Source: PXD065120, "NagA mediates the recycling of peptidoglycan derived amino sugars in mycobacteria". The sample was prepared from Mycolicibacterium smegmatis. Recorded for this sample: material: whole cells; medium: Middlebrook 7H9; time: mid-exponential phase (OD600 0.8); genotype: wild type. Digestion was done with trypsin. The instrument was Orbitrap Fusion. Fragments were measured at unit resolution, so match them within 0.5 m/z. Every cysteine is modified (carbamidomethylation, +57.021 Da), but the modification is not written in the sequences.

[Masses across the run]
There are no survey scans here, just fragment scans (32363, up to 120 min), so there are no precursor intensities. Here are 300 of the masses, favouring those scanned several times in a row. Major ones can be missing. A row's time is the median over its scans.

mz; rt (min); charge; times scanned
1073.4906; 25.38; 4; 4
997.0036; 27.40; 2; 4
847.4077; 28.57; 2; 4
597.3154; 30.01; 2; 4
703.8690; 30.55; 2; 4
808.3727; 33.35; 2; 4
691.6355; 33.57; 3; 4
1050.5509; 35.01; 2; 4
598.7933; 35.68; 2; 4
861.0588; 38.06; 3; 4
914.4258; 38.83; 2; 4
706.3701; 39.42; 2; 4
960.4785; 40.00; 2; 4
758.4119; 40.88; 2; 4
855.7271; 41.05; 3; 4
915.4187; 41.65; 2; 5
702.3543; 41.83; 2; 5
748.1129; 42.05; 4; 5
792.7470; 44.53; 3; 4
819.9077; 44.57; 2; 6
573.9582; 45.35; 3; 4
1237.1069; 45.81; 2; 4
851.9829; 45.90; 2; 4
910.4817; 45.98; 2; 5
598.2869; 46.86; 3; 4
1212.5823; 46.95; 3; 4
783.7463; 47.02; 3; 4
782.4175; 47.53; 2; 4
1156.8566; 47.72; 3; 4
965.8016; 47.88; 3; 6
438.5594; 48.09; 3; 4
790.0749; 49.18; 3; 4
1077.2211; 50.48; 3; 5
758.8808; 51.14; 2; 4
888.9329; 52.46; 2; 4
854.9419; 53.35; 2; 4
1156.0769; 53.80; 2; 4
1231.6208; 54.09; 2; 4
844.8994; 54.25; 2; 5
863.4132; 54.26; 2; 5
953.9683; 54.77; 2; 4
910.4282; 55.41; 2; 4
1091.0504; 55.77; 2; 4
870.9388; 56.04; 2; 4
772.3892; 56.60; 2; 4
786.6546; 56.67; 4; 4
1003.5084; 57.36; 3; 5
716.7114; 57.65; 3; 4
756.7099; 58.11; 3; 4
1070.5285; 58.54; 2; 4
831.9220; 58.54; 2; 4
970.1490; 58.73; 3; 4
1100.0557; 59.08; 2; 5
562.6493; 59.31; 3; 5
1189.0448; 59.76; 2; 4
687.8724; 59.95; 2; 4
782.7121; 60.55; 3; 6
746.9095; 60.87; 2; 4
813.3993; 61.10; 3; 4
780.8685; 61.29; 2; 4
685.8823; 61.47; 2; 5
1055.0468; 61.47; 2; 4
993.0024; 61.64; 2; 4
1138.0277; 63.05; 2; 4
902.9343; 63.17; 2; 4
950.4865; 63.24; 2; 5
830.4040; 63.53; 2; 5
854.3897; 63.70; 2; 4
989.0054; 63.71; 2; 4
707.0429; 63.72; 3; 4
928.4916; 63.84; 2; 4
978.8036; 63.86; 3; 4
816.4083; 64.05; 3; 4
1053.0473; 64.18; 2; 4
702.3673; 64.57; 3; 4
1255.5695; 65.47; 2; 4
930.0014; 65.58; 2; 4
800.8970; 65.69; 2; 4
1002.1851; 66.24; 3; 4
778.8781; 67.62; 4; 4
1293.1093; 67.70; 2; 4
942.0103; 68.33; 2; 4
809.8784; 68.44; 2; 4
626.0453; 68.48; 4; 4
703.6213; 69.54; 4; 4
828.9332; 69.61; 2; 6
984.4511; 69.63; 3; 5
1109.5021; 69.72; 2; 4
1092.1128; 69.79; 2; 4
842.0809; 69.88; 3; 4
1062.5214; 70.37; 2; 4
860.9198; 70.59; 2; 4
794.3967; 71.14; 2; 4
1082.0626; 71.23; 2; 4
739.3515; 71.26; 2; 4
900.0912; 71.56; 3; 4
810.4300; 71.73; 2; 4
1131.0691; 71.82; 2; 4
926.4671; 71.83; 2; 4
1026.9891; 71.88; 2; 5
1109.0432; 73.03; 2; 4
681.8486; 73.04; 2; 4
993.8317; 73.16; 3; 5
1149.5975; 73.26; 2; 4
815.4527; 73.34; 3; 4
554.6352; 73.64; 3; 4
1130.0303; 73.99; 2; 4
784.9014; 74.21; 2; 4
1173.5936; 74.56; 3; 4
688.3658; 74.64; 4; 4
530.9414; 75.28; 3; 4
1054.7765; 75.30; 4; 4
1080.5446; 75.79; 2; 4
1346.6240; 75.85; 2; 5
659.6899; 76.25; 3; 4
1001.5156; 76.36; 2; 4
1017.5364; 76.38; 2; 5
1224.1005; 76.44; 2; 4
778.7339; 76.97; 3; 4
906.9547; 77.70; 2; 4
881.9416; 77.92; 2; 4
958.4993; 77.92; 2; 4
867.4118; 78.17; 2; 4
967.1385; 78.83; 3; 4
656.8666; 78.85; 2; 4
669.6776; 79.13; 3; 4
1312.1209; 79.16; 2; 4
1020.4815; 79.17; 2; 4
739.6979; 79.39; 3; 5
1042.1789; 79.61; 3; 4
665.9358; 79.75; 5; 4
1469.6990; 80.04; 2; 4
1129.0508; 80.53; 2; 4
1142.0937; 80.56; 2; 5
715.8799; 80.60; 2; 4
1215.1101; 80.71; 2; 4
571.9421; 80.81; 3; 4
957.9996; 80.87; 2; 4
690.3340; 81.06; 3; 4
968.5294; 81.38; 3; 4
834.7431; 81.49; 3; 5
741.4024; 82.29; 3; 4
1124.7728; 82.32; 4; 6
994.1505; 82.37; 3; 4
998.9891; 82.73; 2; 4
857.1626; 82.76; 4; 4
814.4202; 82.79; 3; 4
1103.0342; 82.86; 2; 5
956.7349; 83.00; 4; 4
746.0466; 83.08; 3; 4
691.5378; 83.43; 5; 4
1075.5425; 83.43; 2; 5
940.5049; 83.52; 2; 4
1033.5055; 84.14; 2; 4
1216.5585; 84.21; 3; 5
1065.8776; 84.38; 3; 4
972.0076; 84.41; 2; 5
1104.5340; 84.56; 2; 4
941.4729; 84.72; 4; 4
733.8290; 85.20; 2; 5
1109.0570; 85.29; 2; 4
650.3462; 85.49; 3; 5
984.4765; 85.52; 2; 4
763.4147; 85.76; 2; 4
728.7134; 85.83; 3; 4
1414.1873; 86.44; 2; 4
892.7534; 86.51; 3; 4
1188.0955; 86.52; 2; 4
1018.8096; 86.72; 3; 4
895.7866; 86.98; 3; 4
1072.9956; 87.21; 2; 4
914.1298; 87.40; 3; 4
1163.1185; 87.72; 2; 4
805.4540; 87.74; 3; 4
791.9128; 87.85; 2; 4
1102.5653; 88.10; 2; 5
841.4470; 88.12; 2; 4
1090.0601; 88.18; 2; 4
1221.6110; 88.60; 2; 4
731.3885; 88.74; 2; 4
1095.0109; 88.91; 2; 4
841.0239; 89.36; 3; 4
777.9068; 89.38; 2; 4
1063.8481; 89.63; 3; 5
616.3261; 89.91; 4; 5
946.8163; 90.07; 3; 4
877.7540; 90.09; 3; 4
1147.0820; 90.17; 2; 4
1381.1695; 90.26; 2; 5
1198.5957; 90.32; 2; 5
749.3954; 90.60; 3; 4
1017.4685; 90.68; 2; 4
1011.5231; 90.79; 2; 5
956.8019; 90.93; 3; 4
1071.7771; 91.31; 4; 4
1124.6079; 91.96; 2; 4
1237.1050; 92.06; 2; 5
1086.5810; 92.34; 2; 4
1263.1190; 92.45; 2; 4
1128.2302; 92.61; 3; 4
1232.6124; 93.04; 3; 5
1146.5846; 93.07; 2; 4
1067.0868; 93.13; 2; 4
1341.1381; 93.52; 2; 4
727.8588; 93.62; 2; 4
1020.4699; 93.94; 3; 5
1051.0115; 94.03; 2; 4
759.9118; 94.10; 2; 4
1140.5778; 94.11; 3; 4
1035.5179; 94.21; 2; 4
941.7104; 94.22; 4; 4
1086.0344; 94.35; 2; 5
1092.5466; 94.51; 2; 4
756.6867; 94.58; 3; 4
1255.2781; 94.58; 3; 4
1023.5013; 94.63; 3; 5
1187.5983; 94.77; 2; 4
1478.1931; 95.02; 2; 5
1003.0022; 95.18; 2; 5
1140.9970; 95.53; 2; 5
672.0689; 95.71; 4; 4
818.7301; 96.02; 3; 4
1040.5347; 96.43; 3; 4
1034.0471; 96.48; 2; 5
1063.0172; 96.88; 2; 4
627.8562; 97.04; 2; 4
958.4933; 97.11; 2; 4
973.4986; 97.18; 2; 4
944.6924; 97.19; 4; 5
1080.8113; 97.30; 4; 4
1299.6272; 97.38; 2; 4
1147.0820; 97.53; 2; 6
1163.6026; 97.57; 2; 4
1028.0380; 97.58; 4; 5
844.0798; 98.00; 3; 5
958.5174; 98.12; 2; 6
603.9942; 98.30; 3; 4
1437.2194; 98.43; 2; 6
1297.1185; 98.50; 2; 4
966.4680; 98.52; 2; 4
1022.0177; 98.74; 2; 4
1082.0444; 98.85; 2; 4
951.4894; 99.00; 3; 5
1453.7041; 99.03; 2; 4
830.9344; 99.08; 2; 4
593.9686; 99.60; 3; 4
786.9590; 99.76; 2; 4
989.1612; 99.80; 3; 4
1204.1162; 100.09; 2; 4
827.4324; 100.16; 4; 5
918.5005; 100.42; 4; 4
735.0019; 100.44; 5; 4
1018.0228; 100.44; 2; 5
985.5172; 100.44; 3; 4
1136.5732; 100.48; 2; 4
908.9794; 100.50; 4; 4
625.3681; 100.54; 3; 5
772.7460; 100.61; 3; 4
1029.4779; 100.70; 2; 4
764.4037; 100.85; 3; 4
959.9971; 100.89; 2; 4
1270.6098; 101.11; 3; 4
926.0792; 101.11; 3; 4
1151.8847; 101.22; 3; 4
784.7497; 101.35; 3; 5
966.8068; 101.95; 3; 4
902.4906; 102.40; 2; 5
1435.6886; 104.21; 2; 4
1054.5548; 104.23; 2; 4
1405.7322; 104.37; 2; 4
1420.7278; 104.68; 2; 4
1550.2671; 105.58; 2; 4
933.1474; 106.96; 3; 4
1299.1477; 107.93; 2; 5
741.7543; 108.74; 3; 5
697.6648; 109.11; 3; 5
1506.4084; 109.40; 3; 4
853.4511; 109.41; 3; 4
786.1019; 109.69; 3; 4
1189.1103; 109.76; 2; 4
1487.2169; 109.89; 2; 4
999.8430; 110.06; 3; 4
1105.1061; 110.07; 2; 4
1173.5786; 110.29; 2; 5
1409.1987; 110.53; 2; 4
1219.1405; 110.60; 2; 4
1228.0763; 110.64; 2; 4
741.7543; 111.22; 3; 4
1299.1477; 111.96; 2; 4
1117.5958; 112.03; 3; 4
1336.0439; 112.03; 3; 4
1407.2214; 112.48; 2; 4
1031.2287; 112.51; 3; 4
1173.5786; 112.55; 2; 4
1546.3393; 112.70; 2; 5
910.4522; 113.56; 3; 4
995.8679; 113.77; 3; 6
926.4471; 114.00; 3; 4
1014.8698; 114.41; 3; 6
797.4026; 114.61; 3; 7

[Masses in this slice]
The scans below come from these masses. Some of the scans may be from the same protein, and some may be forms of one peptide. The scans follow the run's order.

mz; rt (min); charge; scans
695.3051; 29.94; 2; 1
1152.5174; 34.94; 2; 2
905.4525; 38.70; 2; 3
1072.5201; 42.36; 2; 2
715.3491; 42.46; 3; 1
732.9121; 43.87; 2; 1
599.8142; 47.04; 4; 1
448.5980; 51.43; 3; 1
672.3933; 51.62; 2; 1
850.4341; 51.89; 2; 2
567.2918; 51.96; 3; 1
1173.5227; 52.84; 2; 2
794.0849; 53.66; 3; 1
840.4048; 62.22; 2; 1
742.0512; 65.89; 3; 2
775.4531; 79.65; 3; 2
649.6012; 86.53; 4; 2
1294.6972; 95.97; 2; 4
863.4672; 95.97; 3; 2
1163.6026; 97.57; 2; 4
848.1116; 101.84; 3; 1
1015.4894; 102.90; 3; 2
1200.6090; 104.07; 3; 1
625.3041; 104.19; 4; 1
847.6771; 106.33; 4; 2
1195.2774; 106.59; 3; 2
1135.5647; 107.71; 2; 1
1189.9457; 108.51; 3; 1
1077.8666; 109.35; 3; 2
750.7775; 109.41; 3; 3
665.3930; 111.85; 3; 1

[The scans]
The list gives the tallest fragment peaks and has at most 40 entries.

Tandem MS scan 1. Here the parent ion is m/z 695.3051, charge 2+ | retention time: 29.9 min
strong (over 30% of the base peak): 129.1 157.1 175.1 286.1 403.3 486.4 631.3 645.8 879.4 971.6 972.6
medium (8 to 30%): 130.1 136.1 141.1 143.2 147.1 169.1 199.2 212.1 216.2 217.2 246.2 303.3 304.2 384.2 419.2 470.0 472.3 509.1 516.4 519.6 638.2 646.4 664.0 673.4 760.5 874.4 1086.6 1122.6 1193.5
Putative peptide: VPAGWNDESGSDR
Probability correct: 90%
Next best: nothing close
Source protein: Fatty acid synthase (MSMEI_4637, I7GCU8)
Assigned peaks: y1 = 175.1; y8 = 879.4; y10 = 1122.6; y11 = 1193.5; y12^2 = 645.8; y1-18 = 157.1; a2 = 169.1

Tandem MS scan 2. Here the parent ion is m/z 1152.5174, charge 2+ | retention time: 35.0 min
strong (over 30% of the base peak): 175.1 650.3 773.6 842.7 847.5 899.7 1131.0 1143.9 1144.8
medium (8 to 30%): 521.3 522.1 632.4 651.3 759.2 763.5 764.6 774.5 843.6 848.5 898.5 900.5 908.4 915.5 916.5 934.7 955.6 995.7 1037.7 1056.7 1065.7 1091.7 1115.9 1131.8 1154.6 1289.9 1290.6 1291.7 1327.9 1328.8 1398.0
Putative peptide: TIYEHDRVPAGWNDESGSDR
Probability correct: 90%
Next best: nothing close
Source protein: Fatty acid synthase (MSMEI_4637, I7GCU8)
Assigned peaks: y1 = 175.1; y5 = 521.3; y6 = 650.3; y12 = 1290.6; y14^2 = 773.6; y16^2 = 899.7; b6 = 759.2; b7 = 915.5; y6-18 = 632.4; b7-17 = 898.5; a10 = 1154.6; prec-18^2 = 1143.9; y6 iso1 = 651.3; b7 iso1 = 916.5

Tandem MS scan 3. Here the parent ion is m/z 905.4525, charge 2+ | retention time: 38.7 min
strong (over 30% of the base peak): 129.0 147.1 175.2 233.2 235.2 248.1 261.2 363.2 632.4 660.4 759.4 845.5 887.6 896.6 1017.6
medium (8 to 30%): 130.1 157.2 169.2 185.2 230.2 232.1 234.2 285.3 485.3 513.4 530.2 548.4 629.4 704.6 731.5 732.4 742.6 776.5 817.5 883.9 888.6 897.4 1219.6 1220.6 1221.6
Putative peptide: RYVELAIGDGNSTADTK
Probability correct: 90%
Next best: nothing close
Source protein: Fatty acid synthase (MSMEI_4637, I7GCU8)
Assigned peaks: y1 = 147.1; y2 = 248.1; y3 = 363.2; b4 = 548.4; b6 = 732.4; b7 = 845.5; b9 = 1017.6; y2-18 = 230.2; y8-17 = 776.5; b4-18 = 530.2; a7 = 817.5; a1 or y1-18 = 129.0; prec-18^2 = 896.6

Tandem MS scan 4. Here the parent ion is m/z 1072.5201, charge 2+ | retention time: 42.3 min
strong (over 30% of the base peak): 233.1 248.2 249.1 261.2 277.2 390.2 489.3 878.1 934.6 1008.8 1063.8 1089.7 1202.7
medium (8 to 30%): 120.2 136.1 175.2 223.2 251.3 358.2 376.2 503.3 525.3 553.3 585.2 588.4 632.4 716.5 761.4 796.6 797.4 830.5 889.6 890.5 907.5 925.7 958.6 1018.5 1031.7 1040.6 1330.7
Putative peptide: FELYCTQIAEKEEAERK
Probability correct: 99%
Next best: nothing close
Source protein: Fatty acid synthase (MSMEI_4637, I7GCU8)
Assigned peaks: y4 = 503.3; y5 = 632.4; y6 = 761.4; y7 = 889.6; y8 = 1018.5; y9 = 1089.7; y10 = 1202.7; y11 = 1330.7; y12^2 = 716.5; y13^2 = 796.6; y14^2 = 878.1; y15^2 = 934.6; b2 = 277.2; b3 = 390.2; b4 = 553.3; y15-18^2 = 925.7; a4 = 525.3; prec-18^2 = 1063.8; imm. Y = 136.1

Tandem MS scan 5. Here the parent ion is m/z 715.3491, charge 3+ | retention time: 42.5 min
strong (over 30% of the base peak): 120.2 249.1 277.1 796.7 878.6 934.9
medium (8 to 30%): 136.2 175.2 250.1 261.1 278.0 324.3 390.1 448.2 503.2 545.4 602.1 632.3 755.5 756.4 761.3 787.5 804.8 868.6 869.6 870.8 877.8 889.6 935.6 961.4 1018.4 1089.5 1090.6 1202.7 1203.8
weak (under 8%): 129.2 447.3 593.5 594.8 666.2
The same neutral mass as scan 4, in a different charge state and at about the same time. Shared peaks include scan 4's y6, y7, y8, y9, y10, y13^2, y14^2 and y15^2.
Putative peptide: FELYCTQIAEKEEAERK
Probability correct: 99%
Next best: nothing close
Source protein: Fatty acid synthase (MSMEI_4637, I7GCU8)
Assigned peaks: y4 = 503.2; y5 = 632.3; y6 = 761.3; y7 = 889.6; y8 = 1018.4; y9 = 1089.5; y9^2 = 545.4; y10 = 1202.7; y10^2 = 602.1; y13^2 = 796.7; y14^2 = 877.8; y15^2 = 934.9; b2 = 277.1; b3 = 390.1; y1-18 = 129.2; y13-18^2 = 787.5; a2 = 249.1; imm. F = 120.2; imm. Y = 136.2; y9 iso1 = 1090.6; y10 iso1 = 1203.8

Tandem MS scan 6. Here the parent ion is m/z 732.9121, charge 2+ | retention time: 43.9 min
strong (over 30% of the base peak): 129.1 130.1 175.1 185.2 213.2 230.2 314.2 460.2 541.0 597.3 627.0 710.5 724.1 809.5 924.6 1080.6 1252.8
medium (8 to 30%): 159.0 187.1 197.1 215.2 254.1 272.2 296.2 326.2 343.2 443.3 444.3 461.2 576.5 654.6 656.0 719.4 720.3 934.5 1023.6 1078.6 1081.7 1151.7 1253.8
Putative peptide: LVTAGVDVLHPSTR
Probability correct: 99%
Next best: nothing close
Source protein: Oxidoreductase (MSMEG_3137, A0QX14)
Assigned peaks: y1 = 175.1; y4 = 460.2; y5 = 597.3; y6 = 710.5; y7 = 809.5; y8 = 924.6; y9 = 1023.6; y10 = 1080.6; y10^2 = 541.0; y11 = 1151.7; y11^2 = 576.5; y12 = 1252.8; y12^2 = 627.0; b2 = 213.2; b3 = 314.2; y4-17 = 443.3; b3-18 = 296.2; a2 = 185.2; prec-18^2 = 724.1; y4 iso1 = 461.2; y10 iso1 = 1081.7; y12 iso1 = 1253.8

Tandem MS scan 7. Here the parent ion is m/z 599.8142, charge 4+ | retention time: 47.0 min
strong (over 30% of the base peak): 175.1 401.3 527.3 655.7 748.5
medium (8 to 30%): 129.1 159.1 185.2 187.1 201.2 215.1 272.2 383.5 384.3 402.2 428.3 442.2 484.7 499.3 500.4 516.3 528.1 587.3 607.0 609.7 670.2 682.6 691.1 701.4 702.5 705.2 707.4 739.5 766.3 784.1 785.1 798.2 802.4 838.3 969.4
Putative peptide: RGITVLGDRPPM(ox)VSVTNADPER
Probability correct: 99%
Next best: nothing close
Source protein: Fatty acid synthase (MSMEI_4637, I7GCU8)
Assigned peaks: y1 = 175.1; y3 = 401.3; y3^2 = 201.2; y4 = 516.3; y5 = 587.3; y6 = 701.4; y7 = 802.4; b4 = 428.3; b5 = 527.3; b12^2 = 655.7; b13^2 = 705.2; b14^2 = 748.5; b15^2 = 798.2; y14-18^2 = 784.1; b14-18^2 = 739.5; a1 = 129.1; y3 iso1 = 402.2; b5 iso1 = 528.1

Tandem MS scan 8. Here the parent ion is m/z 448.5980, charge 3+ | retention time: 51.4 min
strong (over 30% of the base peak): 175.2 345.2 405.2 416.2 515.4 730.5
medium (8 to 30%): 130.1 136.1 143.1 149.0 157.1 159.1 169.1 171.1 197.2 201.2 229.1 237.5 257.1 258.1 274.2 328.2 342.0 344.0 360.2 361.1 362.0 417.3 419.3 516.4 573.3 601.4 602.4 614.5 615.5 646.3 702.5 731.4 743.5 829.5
Putative peptide: TRFPVEVVAAVR
Probability correct: 99%
Next best: nothing close
Source protein: Oxidoreductase (MSMEG_3137, A0QX14)
Assigned peaks: y1 = 175.2; y2 = 274.2; y3 = 345.2; y4 = 416.2; y5 = 515.4; y6 = 614.5; y7 = 743.5; b3 = 405.2; b5 = 601.4; b6 = 730.5; b7 = 829.5; y1-18 = 157.1; a5 = 573.3; y4 iso1 = 417.3; y5 iso1 = 516.4; b5 iso1 = 602.4; y6 iso1 = 615.5; b6 iso1 = 731.4

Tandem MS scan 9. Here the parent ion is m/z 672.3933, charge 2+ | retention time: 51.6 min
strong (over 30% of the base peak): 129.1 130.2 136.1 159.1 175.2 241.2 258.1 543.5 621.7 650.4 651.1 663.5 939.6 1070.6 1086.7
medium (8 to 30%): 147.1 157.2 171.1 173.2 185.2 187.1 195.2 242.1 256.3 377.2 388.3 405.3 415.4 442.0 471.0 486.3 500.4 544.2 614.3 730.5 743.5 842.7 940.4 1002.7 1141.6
The same neutral mass as scan 8, at another charge and at about the same time. Recurring here: scan 8's b3, b6, y1, y6 and y7.
Putative peptide: TRFPVEVVAAVR
Probability correct: 99%
Next best: nothing close
Source protein: Oxidoreductase (MSMEG_3137, A0QX14)
Assigned peaks: y1 = 175.2; y6 = 614.3; y7 = 743.5; y8 = 842.7; y9 = 939.6; y10 = 1086.7; y11^2 = 621.7; b2 = 258.1; b3 = 405.3; b6 = 730.5; b7^2 = 415.4; b9^2 = 500.4; b10 = 1070.6; y1-18 = 157.2; y2-18 = 256.3; b2-17 = 241.2; b3-17 = 388.3; a3 = 377.2; prec-18^2 = 663.5

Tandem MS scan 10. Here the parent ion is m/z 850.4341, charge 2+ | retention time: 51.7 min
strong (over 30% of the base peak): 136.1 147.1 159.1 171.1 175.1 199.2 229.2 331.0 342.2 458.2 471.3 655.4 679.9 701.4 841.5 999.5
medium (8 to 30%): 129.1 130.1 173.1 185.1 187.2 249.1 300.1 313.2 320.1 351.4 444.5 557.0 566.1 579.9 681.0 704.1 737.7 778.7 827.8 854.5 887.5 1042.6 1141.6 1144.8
Putative peptide: LLDEVAGDADAVAERR
Probability correct: 99%
Next best: nothing close
Source protein: Fatty acid synthase (MSMEI_4637, I7GCU8)
Assigned peaks: y1 = 175.1; y6 = 701.4; y8 = 887.5; y8^2 = 444.5; y11^2 = 566.1; y13^2 = 679.9; y14^2 = 737.7; b3 = 342.2; b4 = 471.3; b10 = 999.5; y2-18 = 313.2; y11-18^2 = 557.0; a2 = 199.2; a12 = 1141.6; prec-18^2 = 841.5

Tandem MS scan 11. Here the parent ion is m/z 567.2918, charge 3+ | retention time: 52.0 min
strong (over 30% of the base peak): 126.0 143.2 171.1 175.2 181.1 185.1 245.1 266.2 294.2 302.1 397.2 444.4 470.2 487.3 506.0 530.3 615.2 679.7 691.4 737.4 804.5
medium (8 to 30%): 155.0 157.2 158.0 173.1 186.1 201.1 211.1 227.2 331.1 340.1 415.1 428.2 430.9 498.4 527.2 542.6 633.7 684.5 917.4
Same neutral mass as scan 10, at another charge and at about the same time. Recurring here: scan 10's y1, y8^2, y13^2 and y14^2.
Putative peptide: LLDEVAGDADAVAERR
Probability correct: 99%
Next best: nothing close
Source protein: Fatty acid synthase (MSMEI_4637, I7GCU8)
Assigned peaks: y1 = 175.2; y2 = 331.1; y4^2 = 266.2; y8^2 = 444.4; y10^2 = 530.3; y12^2 = 615.2; y13^2 = 679.7; y14^2 = 737.4; b2 = 227.2; y1-17 = 158.0; y6-17 = 684.5; y1-18 or y2-18^2 = 157.2

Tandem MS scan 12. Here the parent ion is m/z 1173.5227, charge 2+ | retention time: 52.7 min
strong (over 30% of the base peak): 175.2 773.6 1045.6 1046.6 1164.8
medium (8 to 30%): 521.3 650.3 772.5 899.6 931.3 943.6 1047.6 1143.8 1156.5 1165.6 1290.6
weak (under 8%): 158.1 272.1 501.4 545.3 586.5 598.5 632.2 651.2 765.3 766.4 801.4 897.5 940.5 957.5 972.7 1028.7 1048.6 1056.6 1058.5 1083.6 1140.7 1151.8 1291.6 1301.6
Compared with scan 2, this peptide measures about 42.01 Da heavier. Shared peaks include that scan's y1, y6, y12, y14^2 and y16^2. Moved by the same mass: scan 2's b6 to 801.4, b7 to 957.5.
Putative peptide: (ac)-TIYEHDRVPAGWNDESGSDR
Probability correct: 99%
Next best: nothing close
Source protein: Fatty acid synthase (MSMEI_4637, I7GCU8)
Assigned peaks: y1 = 175.2; y6 = 650.3; y7 = 765.3; y12 = 1290.6; y14^2 = 773.6; y16^2 = 899.6; y18^2 = 1045.6; b6 = 801.4; b7 = 957.5; b8 = 1056.6; y1-17 = 158.1; y2-18 = 272.1; y6-18 = 632.2; b7-17 = 940.5; a8 = 1028.7; y5 or a4 = 521.3; prec-18^2 = 1164.8; y6 iso1 = 651.2; y12 iso1 = 1291.6

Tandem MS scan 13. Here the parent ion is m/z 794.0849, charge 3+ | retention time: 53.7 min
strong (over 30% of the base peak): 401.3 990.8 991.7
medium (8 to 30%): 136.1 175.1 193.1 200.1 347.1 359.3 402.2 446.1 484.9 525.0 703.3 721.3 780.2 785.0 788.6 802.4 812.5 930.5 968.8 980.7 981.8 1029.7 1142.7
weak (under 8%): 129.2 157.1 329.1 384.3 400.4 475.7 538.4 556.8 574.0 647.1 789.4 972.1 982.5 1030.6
Compared with scan 7, the neutral mass is about 15.99 Da lighter. Recurring here: scan 7's y1, y3 and y7.
Putative peptide: RGITVLGDRPPMVSVTNADPER
Probability correct: 90%
Next best: nothing close
Source protein: Fatty acid synthase (MSMEI_4637, I7GCU8)
Assigned peaks: y1 = 175.1; y3 = 401.3; y7 = 802.4; y14^2 = 785.0; b8 = 812.5; b9^2 = 484.9; b19^2 = 990.8; y1-18 = 157.1; y3-17 = 384.3; a1 = 129.2; y3 iso1 = 402.2

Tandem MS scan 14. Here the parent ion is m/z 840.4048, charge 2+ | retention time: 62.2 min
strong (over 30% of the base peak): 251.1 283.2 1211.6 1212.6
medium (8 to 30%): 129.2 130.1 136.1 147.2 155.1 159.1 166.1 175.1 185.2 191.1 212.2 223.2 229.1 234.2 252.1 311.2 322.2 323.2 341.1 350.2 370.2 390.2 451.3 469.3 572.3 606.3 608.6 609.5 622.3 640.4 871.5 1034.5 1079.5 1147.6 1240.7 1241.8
Putative peptide: ASPGGVPGADVAEYYAR
Probability correct: 90%
Next best: nothing close
Source protein: Oxidoreductase (MSMEG_3137, A0QX14)
Assigned peaks: y1 = 175.1; y4 = 572.3; y7 = 871.5; y11 = 1211.6; b2 = 159.1; b5 = 370.2; b6 = 469.3; y2-17 = 229.1; b6-18 = 451.3; imm. Y = 136.1; y11 iso1 = 1212.6

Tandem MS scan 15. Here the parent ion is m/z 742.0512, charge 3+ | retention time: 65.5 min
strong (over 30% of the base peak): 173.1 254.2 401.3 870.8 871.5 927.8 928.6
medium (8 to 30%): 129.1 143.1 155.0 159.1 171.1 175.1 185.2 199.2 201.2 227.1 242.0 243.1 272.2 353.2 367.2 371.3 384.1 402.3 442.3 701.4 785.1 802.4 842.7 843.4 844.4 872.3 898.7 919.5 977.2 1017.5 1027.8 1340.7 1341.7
Against scan 13, this peptide measures about 156.10 Da lighter. The peaks in common include scan 13's y1, y3, y7 and y14^2.
Putative peptide: GITVLGDRPPMVSVTNADPER
Probability correct: 99%
Next best: nothing close
Source protein: Fatty acid synthase (MSMEI_4637, I7GCU8)
Assigned peaks: y1 = 175.1; y3 = 401.3; y3^2 = 201.2; y6 = 701.4; y7 = 802.4; y14^2 = 785.1; y15^2 = 842.7; y16^2 = 870.8; y17^2 = 927.8; y18^2 = 977.2; y19^2 = 1027.8; b2 = 171.1; b3 = 272.2; b4 = 371.3; b3-18 = 254.2; b4-18 = 353.2; a2 = 143.1; y3 iso1 = 402.3

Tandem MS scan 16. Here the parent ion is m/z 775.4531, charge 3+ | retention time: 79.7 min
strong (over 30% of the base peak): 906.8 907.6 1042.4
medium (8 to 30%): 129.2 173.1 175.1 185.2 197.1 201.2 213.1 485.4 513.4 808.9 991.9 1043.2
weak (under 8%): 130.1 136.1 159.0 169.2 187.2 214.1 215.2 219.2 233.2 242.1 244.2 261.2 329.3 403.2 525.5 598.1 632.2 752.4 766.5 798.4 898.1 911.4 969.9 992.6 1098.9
Putative peptide: KITGIPVIGVGSVGLATEFRPGR
Probability correct: 90%
Next best: nothing close
Source protein: Oxidoreductase (MSMEG_3137, A0QX14)
Assigned peaks: y1 = 175.1; y3 = 329.3; y4 = 485.4; y5 = 632.2; y16^2 = 808.9; y18^2 = 906.8; y20^2 = 991.9; y21^2 = 1042.4; y22^2 = 1098.9; b2 = 242.1; b5 = 513.4

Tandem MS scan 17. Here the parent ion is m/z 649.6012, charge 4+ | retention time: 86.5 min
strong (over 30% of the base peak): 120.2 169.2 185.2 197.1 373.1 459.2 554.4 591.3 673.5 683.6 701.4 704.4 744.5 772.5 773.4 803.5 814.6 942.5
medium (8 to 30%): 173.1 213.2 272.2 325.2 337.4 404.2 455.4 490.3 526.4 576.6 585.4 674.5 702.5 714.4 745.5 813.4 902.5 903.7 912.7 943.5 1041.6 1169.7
Putative peptide: LRGGAVFAPVFDPVQVEVGFHTPR
Probability correct: 99%
Next best: nothing close
Source protein: Fatty acid synthase (MSMEI_4637, I7GCU8)
Assigned peaks: y2 = 272.2; y3 = 373.1; y6 = 714.4; y7 = 813.4; y8 = 942.5; y9 = 1041.6; y10 = 1169.7; y10^2 = 585.4; y12^2 = 683.6; y14^2 = 814.6; y16^2 = 912.7; b5 = 455.4; b6 = 554.4; b7 = 701.4; b8 = 772.5; a6 = 526.4; a8 = 744.5; y15^3 or y10-18^2 = 576.6; imm. F = 120.2; b7 iso1 = 702.5; b8 iso1 = 773.4; y8 iso1 = 943.5

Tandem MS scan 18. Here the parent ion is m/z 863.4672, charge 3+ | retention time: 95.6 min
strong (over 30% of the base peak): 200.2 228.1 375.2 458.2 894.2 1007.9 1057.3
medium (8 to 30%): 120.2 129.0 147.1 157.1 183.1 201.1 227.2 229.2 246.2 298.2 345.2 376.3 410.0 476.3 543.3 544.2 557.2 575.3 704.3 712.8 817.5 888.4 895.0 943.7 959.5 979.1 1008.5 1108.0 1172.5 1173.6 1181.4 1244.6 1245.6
Putative peptide: NLFTVGAVPEVARPWSSYAPTVVK
Probability correct: 90%
Next best: nothing close
Source protein: Fatty acid synthase (MSMEI_4637, I7GCU8)
Assigned peaks: y1 = 147.1; y2 = 246.2; y3 = 345.2; y5 = 543.3; y16^2 = 894.2; y17^2 = 943.7; y19^2 = 1007.9; y20^2 = 1057.3; y21^2 = 1108.0; y22^2 = 1181.4; b2 = 228.1; b3 = 375.2; b5 = 575.3; y1-18 = 129.0; b4-18 = 458.2; b5-18 = 557.2; a2 = 200.2; b4 or y9^2 = 476.3; y18^2 or b18-18^2 = 979.1; b3 iso1 = 376.3

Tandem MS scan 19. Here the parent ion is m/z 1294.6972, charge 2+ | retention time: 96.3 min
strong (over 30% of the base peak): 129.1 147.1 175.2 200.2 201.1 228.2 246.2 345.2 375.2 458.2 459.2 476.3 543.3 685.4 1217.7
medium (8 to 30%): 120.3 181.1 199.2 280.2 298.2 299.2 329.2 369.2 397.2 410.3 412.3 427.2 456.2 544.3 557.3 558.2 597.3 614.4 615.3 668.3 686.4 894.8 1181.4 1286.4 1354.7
Same neutral mass as scan 18, at another charge. Recurring here: that scan's b2, b3, y1, y2, y3, y5 and y22^2.
Putative peptide: NLFTVGAVPEVARPWSSYAPTVVK
Probability correct: 90%
Next best: nothing close
Source protein: Fatty acid synthase (MSMEI_4637, I7GCU8)
Assigned peaks: y1 = 147.1; y2 = 246.2; y3 = 345.2; y5 = 543.3; y6 = 614.4; y22^2 = 1181.4; b2 = 228.2; b3 = 375.2; b4 = 476.3; b13 = 1354.7; y1-18 = 129.1; y6-17 = 597.3; y11-17 = 1217.7; b4-18 = 458.2; b5-18 = 557.3; b7-18 = 685.4; a2 = 200.2; imm. F = 120.3; y5 iso1 = 544.3

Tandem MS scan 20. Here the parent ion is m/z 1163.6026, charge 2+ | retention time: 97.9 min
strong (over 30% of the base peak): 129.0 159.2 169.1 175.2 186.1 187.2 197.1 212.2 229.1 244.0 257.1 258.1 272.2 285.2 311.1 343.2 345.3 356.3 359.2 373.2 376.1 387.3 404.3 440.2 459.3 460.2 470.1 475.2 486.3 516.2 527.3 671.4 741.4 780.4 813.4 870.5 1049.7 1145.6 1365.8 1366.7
Compared with scan 17, this peptide measures about 269.19 Da lighter. Recurring here: scan 17's y2, y3 and y7. Shifted by that mass: that scan's b5 to 186.1 (b3 here), b6 to 285.2 (b4 here).
Putative peptide: GGAVFAPVFDPVQVEVGFHTPR
Probability correct: 90%
Next best: nothing close
Source protein: Fatty acid synthase (MSMEI_4637, I7GCU8)
Assigned peaks: y1 = 175.2; y2 = 272.2; y3 = 373.2; y7 = 813.4; y12 = 1365.8; b3 = 186.1; b4 = 285.2; a5 = 404.3; a8 = 671.4; y12 iso1 = 1366.7

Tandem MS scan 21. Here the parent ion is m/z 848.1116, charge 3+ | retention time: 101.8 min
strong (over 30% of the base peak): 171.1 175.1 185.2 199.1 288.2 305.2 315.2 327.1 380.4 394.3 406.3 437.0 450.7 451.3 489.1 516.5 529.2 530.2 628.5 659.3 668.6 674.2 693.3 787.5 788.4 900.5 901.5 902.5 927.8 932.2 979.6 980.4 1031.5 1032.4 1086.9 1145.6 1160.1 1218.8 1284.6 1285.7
Putative peptide: LADPVAAWPHSIPTLAGADAVAGWR
Probability correct: 90%
Next best: nothing close
Source protein: Oxidoreductase (MSMEG_3137, A0QX14)
Assigned peaks: y1 = 175.1; y4 = 489.1; y6 = 659.3; y13 = 1284.6; b2 = 185.2; b11 = 1145.6

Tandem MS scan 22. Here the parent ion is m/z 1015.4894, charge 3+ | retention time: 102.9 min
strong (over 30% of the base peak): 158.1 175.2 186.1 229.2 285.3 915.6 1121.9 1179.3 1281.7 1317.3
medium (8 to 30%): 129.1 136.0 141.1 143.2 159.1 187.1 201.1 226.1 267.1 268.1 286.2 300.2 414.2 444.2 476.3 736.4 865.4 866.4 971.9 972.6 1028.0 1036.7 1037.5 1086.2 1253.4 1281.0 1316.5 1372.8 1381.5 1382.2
Putative peptide: NAVEAGFDAVELHGAHGYLLDEFLWDR
Probability correct: 90%
Next best: nothing close
Source protein: Oxidoreductase (MSMEG_3137, A0QX14)
Assigned peaks: y1 = 175.2; y3 = 476.3; y5 = 736.4; y6 = 865.4; y22^2 = 1281.0; y23^2 = 1316.5; b2 = 186.1; b3 = 285.3; b3^2 = 143.2; b4 = 414.2; b3-18 = 267.1; b3-17 = 268.1; a2 = 158.1; imm. Y = 136.0; imm. W = 159.1

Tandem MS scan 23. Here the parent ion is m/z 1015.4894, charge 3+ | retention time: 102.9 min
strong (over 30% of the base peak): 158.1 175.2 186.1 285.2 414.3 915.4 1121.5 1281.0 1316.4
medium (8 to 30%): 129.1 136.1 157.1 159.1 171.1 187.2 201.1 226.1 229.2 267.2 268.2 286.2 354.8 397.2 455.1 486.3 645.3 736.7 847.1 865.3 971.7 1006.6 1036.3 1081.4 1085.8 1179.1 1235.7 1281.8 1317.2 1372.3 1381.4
The same precursor as scan 22 and at about the same time. Shared peaks include that scan's b2, b3, b4, y1, y22^2 and y23^2.
Putative peptide: NAVEAGFDAVELHGAHGYLLDEFLWDR
Probability correct: 90%
Next best: nothing close
Source protein: Oxidoreductase (MSMEG_3137, A0QX14)
Assigned peaks: y1 = 175.2; y15^2 = 915.4; y16^2 = 971.7; y17^2 = 1036.3; y18^2 = 1085.8; y19^2 = 1121.5; y22^2 = 1281.0; y23^2 = 1316.4; b2 = 186.1; b3 = 285.2; b4 = 414.3; y1-18 = 157.1; b3-18 = 267.2; b3-17 = 268.2; b4-17 = 397.2; a2 = 158.1; imm. Y = 136.1; imm. W = 159.1

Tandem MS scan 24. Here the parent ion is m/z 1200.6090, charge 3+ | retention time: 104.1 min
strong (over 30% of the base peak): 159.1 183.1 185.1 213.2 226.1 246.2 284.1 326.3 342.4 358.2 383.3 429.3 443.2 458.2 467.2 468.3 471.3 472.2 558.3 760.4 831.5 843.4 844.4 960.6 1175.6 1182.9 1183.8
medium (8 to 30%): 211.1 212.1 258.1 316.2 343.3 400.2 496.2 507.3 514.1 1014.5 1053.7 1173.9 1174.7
Putative peptide: WAEVHGYPLM(ox)PIDGILVGTAAM(ox)ATLEATTSPQVK
Probability correct: 90%
Next best: nothing close
Source protein: Fatty acid synthase (MSMEI_4637, I7GCU8)
Assigned peaks: y2 = 246.2; y4 = 471.3; y5 = 558.3; y7 = 760.4; y8 = 831.5; y9 = 960.6; y11 = 1174.7; b2 = 258.1; b7 = 843.4; b9 = 1053.7; b4-18 = 468.3; imm. W = 159.1

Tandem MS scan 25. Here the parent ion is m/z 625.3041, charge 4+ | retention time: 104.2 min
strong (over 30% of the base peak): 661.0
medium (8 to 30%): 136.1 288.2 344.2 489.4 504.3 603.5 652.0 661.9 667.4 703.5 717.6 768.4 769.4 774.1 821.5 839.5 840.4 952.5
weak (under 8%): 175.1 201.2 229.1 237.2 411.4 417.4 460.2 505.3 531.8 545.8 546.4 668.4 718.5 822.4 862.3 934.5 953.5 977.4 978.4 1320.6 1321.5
Putative peptide: AGGHHSWEDLDDLLLATYSELR
Probability correct: 99%
Next best: nothing close
Source protein: Fatty acid synthase (MSMEI_4637, I7GCU8)
Assigned peaks: y1 = 175.1; y2 = 288.2; y3 = 417.4; y4 = 504.3; y5 = 667.4; y6 = 768.4; y7 = 839.5; y8 = 952.5; b5 = 460.2; b8 = 862.3; b9 = 977.4; b9^2 = 489.4; b10^2 = 545.8; b11^2 = 603.5; b12 = 1320.6; b12^2 = 661.0; b13^2 = 717.6; b14^2 = 774.1; y8-18 = 934.5; b12-18^2 = 652.0; y7-18 or b15-18^2 = 821.5; imm. Y = 136.1; y4 iso1 = 505.3; y5 iso1 = 668.4; y6 iso1 = 769.4; y7 iso1 = 840.4; y8 iso1 = 953.5; b9 iso1 = 978.4; b12 iso1 = 1321.5

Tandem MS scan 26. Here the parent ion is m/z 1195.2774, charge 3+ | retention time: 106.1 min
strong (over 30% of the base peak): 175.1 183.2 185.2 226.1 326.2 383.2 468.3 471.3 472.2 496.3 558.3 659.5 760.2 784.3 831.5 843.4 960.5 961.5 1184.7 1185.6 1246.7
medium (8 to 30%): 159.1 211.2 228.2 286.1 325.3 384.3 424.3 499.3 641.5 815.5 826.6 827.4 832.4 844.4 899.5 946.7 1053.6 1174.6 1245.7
Relative to scan 24, this peptide measures about 15.99 Da lighter. The peaks in common include that scan's b7, b9, y4, y5, y8, y9 and y11.
Putative peptide: WAEVHGYPLMPIDGILVGTAAM(ox)ATLEATTSPQVK
Probability correct: 85%
Next best: nothing close
Source protein: Fatty acid synthase (MSMEI_4637, I7GCU8)
Assigned peaks: y4 = 471.3; y5 = 558.3; y6 = 659.5; y8 = 831.5; y9 = 960.5; y11 = 1174.6; y12 = 1245.7; b7 = 843.4; b9 = 1053.6; b10 = 1184.7; b11^2 = 641.5; b17^2 = 946.7; y2-18 = 228.2; imm. W = 159.1; y4 iso1 = 472.2; y8 iso1 = 832.4; b7 iso1 = 844.4; b10 iso1 = 1185.6

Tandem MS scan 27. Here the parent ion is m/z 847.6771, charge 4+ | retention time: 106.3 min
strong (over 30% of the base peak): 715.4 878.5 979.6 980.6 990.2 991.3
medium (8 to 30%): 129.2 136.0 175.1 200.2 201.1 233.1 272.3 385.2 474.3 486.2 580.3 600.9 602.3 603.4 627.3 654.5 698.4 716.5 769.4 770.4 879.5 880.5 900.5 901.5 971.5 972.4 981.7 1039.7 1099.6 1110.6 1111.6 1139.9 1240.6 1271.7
Putative peptide: RDEIIAAMAQTAKPYFGDVAEMTYLQWLR
Probability correct: 99%
Next best: nothing close
Source protein: Fatty acid synthase (MSMEI_4637, I7GCU8)
Assigned peaks: y1 = 175.1; y3 = 474.3; y4 = 602.3; y5 = 715.4; y6 = 878.5; y7 = 979.6; y8 = 1110.6; b2 = 272.3; b3^2 = 201.1; b5 = 627.3; b6 = 698.4; b7 = 769.4; b7^2 = 385.2; b8 = 900.5; b9 = 971.5; b10 = 1099.6; b11^2 = 600.9; b12 = 1271.7; b18^2 = 990.2; b21^2 = 1139.9; a1 = 129.2; b9^2 or a4 = 486.2; b19^2 or y27^3 = 1039.7; imm. Y = 136.0; y4 iso1 = 603.4; y5 iso1 = 716.5; b7 iso1 = 770.4; y6 iso1 = 879.5; b9 iso1 = 972.4; y8 iso1 = 1111.6

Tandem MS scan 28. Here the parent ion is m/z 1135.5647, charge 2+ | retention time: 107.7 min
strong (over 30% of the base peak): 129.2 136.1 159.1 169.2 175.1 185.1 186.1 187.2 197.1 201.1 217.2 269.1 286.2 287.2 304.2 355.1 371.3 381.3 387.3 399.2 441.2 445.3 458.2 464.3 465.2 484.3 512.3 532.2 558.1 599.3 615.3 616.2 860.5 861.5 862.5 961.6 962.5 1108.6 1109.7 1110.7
Putative peptide: TDSLDTSLDTLFTPLSVGTMR
Probability correct: 90%
Next best: nothing close
Source protein: Oxidoreductase (MSMEG_3137, A0QX14)
Assigned peaks: y1 = 175.1; y4 = 464.3; y8 = 860.5; y9 = 961.6; y10 = 1108.6; b2 = 217.2; b3 = 304.2; b5 = 532.2; b6-18 = 615.3

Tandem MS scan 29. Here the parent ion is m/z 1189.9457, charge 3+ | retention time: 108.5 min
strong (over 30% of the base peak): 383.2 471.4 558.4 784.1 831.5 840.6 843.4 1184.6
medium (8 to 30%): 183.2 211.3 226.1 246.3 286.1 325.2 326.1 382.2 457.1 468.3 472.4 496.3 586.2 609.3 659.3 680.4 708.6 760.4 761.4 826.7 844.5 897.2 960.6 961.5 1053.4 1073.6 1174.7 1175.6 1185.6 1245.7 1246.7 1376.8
Relative to scan 26, the neutral mass is about 16.00 Da lighter. Shared peaks include scan 26's b10, y4, y5, y6, y8, y9, y11 and y12.
Putative peptide: WAEVHGYPLMPIDGILVGTAAMATLEATTSPQVK
Probability correct: 99%
Next best: nothing close
Source protein: Fatty acid synthase (MSMEI_4637, I7GCU8)
Assigned peaks: y2 = 246.3; y4 = 471.4; y5 = 558.4; y6 = 659.3; y7 = 760.4; y8 = 831.5; y9 = 960.6; y10 = 1073.6; y11 = 1174.7; y12 = 1245.7; y13 = 1376.8; b6 = 680.4; b7 = 843.4; b9 = 1053.4; b10 = 1184.6; b14^2 = 784.1; b15^2 = 840.6; b16^2 = 897.2; b4-18 = 468.3; y4 iso1 = 472.4; b7 iso1 = 844.5; y9 iso1 = 961.5; b10 iso1 = 1185.6; y12 iso1 = 1246.7

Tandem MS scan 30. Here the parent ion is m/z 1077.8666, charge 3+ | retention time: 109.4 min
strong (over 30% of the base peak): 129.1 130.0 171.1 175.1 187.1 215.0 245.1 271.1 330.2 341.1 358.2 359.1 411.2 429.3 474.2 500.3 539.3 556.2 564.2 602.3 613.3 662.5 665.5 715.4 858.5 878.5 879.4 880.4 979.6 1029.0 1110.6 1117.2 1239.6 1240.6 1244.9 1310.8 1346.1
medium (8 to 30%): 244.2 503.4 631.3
Against scan 27, the neutral mass is about 156.10 Da lighter. Recurring here: scan 27's y1, y3, y4, y5, y6, y7 and y8. Moved by the same mass: that scan's b7 to 613.3 (b6 here).
Putative peptide: DEIIAAMAQTAKPYFGDVAEMTYLQWLR
Probability correct: 95%
Next best: DEIAIAMAQTAKPYFGDVAEMTYLQWLR 5%
The peaks leave doubt about the order of one residue pair.
Source protein: Fatty acid synthase (MSMEI_4637, I7GCU8)
Assigned peaks, assuming the first: y1 = 175.1; y3 = 474.2; y4 = 602.3; y5 = 715.4; y6 = 878.5; y7 = 979.6; y8 = 1110.6; y9 = 1239.6; y21^2 = 1244.9; y23^2 = 1346.1; b2 = 245.1; b3 = 358.2; b6 = 613.3; a3 = 330.2

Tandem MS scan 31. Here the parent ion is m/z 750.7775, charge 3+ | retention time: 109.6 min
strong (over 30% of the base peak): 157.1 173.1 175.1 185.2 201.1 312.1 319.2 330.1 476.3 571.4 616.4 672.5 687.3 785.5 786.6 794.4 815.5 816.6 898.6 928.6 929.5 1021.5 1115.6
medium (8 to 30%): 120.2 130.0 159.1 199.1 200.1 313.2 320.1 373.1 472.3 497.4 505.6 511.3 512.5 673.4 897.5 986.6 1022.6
Putative peptide: GAKDVELLALAQLIGAAGTLVAR
Probability correct: 90%
Next best: nothing close
Source protein: Fatty acid synthase (MSMEI_4637, I7GCU8)
Assigned peaks: y1 = 175.1; y6 = 616.4; y7 = 687.3; y9 = 815.5; y10 = 928.6; b9 = 897.5; b10^2 = 505.6; y1-18 = 157.1; b3-18^2 = 120.2; y9 iso1 = 816.6; y10 iso1 = 929.5

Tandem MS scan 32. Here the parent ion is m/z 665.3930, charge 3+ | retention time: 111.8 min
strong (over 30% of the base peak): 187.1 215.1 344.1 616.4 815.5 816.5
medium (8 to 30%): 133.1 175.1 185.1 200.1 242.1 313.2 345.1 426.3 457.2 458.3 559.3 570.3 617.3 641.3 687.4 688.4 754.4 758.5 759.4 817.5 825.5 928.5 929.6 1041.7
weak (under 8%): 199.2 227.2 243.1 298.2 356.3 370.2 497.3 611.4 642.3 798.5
Relative to scan 31, the neutral mass is about 256.15 Da lighter. Shared peaks include that scan's y1, y6, y7, y9 and y10. Moved by the same mass: scan 31's b9 to 641.3 (b6 here).
Putative peptide: DVELLALAQLIGAAGTLVAR
Probability correct: 99%
Next best: nothing close
Source protein: Fatty acid synthase (MSMEI_4637, I7GCU8)
Assigned peaks: y1 = 175.1; y4 = 458.3; y5 = 559.3; y6 = 616.4; y7 = 687.4; y8 = 758.5; y9 = 815.5; y10 = 928.5; y11 = 1041.7; b2 = 215.1; b3 = 344.1; b4 = 457.2; b5 = 570.3; b6 = 641.3; b7 = 754.4; b8 = 825.5; y9-17 = 798.5; a2 = 187.1; y6 iso1 = 617.3; b6 iso1 = 642.3; y7 iso1 = 688.4; y9 iso1 = 816.5; y10 iso1 = 929.6

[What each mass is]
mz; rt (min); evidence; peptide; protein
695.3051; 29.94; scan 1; VPAGWNDESGSDR; Fatty acid synthase (I7GCU8)
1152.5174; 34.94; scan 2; TIYEHDRVPAGWNDESGSDR; Fatty acid synthase (I7GCU8)
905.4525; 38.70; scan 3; RYVELAIGDGNSTADTK; Fatty acid synthase (I7GCU8)
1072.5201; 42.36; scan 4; FELYCTQIAEKEEAERK; Fatty acid synthase (I7GCU8)
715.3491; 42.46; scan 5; FELYCTQIAEKEEAERK; Fatty acid synthase (I7GCU8)
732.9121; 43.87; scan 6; LVTAGVDVLHPSTR; Oxidoreductase (A0QX14)
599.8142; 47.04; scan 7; RGITVLGDRPPM(ox)VSVTNADPER; Fatty acid synthase (I7GCU8)
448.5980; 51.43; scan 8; TRFPVEVVAAVR; Oxidoreductase (A0QX14)
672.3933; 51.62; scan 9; TRFPVEVVAAVR; Oxidoreductase (A0QX14)
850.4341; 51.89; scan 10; LLDEVAGDADAVAERR; Fatty acid synthase (I7GCU8)
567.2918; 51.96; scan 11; LLDEVAGDADAVAERR; Fatty acid synthase (I7GCU8)
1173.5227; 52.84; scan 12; (ac)-TIYEHDRVPAGWNDESGSDR; Fatty acid synthase (I7GCU8)
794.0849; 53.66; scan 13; RGITVLGDRPPMVSVTNADPER; Fatty acid synthase (I7GCU8)
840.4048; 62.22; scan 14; ASPGGVPGADVAEYYAR; Oxidoreductase (A0QX14)
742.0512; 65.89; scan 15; GITVLGDRPPMVSVTNADPER; Fatty acid synthase (I7GCU8)
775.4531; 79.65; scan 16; KITGIPVIGVGSVGLATEFRPGR; Oxidoreductase (A0QX14)
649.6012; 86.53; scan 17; LRGGAVFAPVFDPVQVEVGFHTPR; Fatty acid synthase (I7GCU8)
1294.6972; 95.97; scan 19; NLFTVGAVPEVARPWSSYAPTVVK; Fatty acid synthase (I7GCU8)
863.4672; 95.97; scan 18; NLFTVGAVPEVARPWSSYAPTVVK; Fatty acid synthase (I7GCU8)
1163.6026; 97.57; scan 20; GGAVFAPVFDPVQVEVGFHTPR; Fatty acid synthase (I7GCU8)
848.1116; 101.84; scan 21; LADPVAAWPHSIPTLAGADAVAGWR; Oxidoreductase (A0QX14)
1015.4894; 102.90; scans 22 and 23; NAVEAGFDAVELHGAHGYLLDEFLWDR; Oxidoreductase (A0QX14)
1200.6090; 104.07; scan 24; WAEVHGYPLM(ox)PIDGILVGTAAM(ox)ATLEATTSPQVK; Fatty acid synthase (I7GCU8)
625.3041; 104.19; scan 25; AGGHHSWEDLDDLLLATYSELR; Fatty acid synthase (I7GCU8)
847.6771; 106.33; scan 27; RDEIIAAMAQTAKPYFGDVAEMTYLQWLR; Fatty acid synthase (I7GCU8)
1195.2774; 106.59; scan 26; WAEVHGYPLMPIDGILVGTAAM(ox)ATLEATTSPQVK; Fatty acid synthase (I7GCU8)
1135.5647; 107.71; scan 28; TDSLDTSLDTLFTPLSVGTMR; Oxidoreductase (A0QX14)
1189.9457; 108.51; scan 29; WAEVHGYPLMPIDGILVGTAAMATLEATTSPQVK; Fatty acid synthase (I7GCU8)
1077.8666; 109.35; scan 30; DEIIAAMAQTAKPYFGDVAEMTYLQWLR; Fatty acid synthase (I7GCU8)
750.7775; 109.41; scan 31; GAKDVELLALAQLIGAAGTLVAR; Fatty acid synthase (I7GCU8)
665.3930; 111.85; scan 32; DVELLALAQLIGAAGTLVAR; Fatty acid synthase (I7GCU8)

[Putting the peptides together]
- Scans 1, 2, 3, 4, 5, 7, 10, 11, 12, 13, 15, 17, 18, 19, 20, 24, 25, 26, 27, 29, 30, 31 and 32: 16 peptides of Fatty acid synthase (MSMEI_4637, I7GCU8). These scans cover residues 2-21, 172-194, 196-217, 258-274, 277-300, 386-409, 581-602, 629-662 and 708-768 of its 3089 residues.
- Scans 6, 8, 9, 14, 16, 21, 22, 23 and 28: 7 peptides of Oxidoreductase (MSMEG_3137, A0QX14). These scans cover residues 2-22, 36-52, 68-92, 159-185, 201-212, 251-264 and 284-306 of its 369 residues.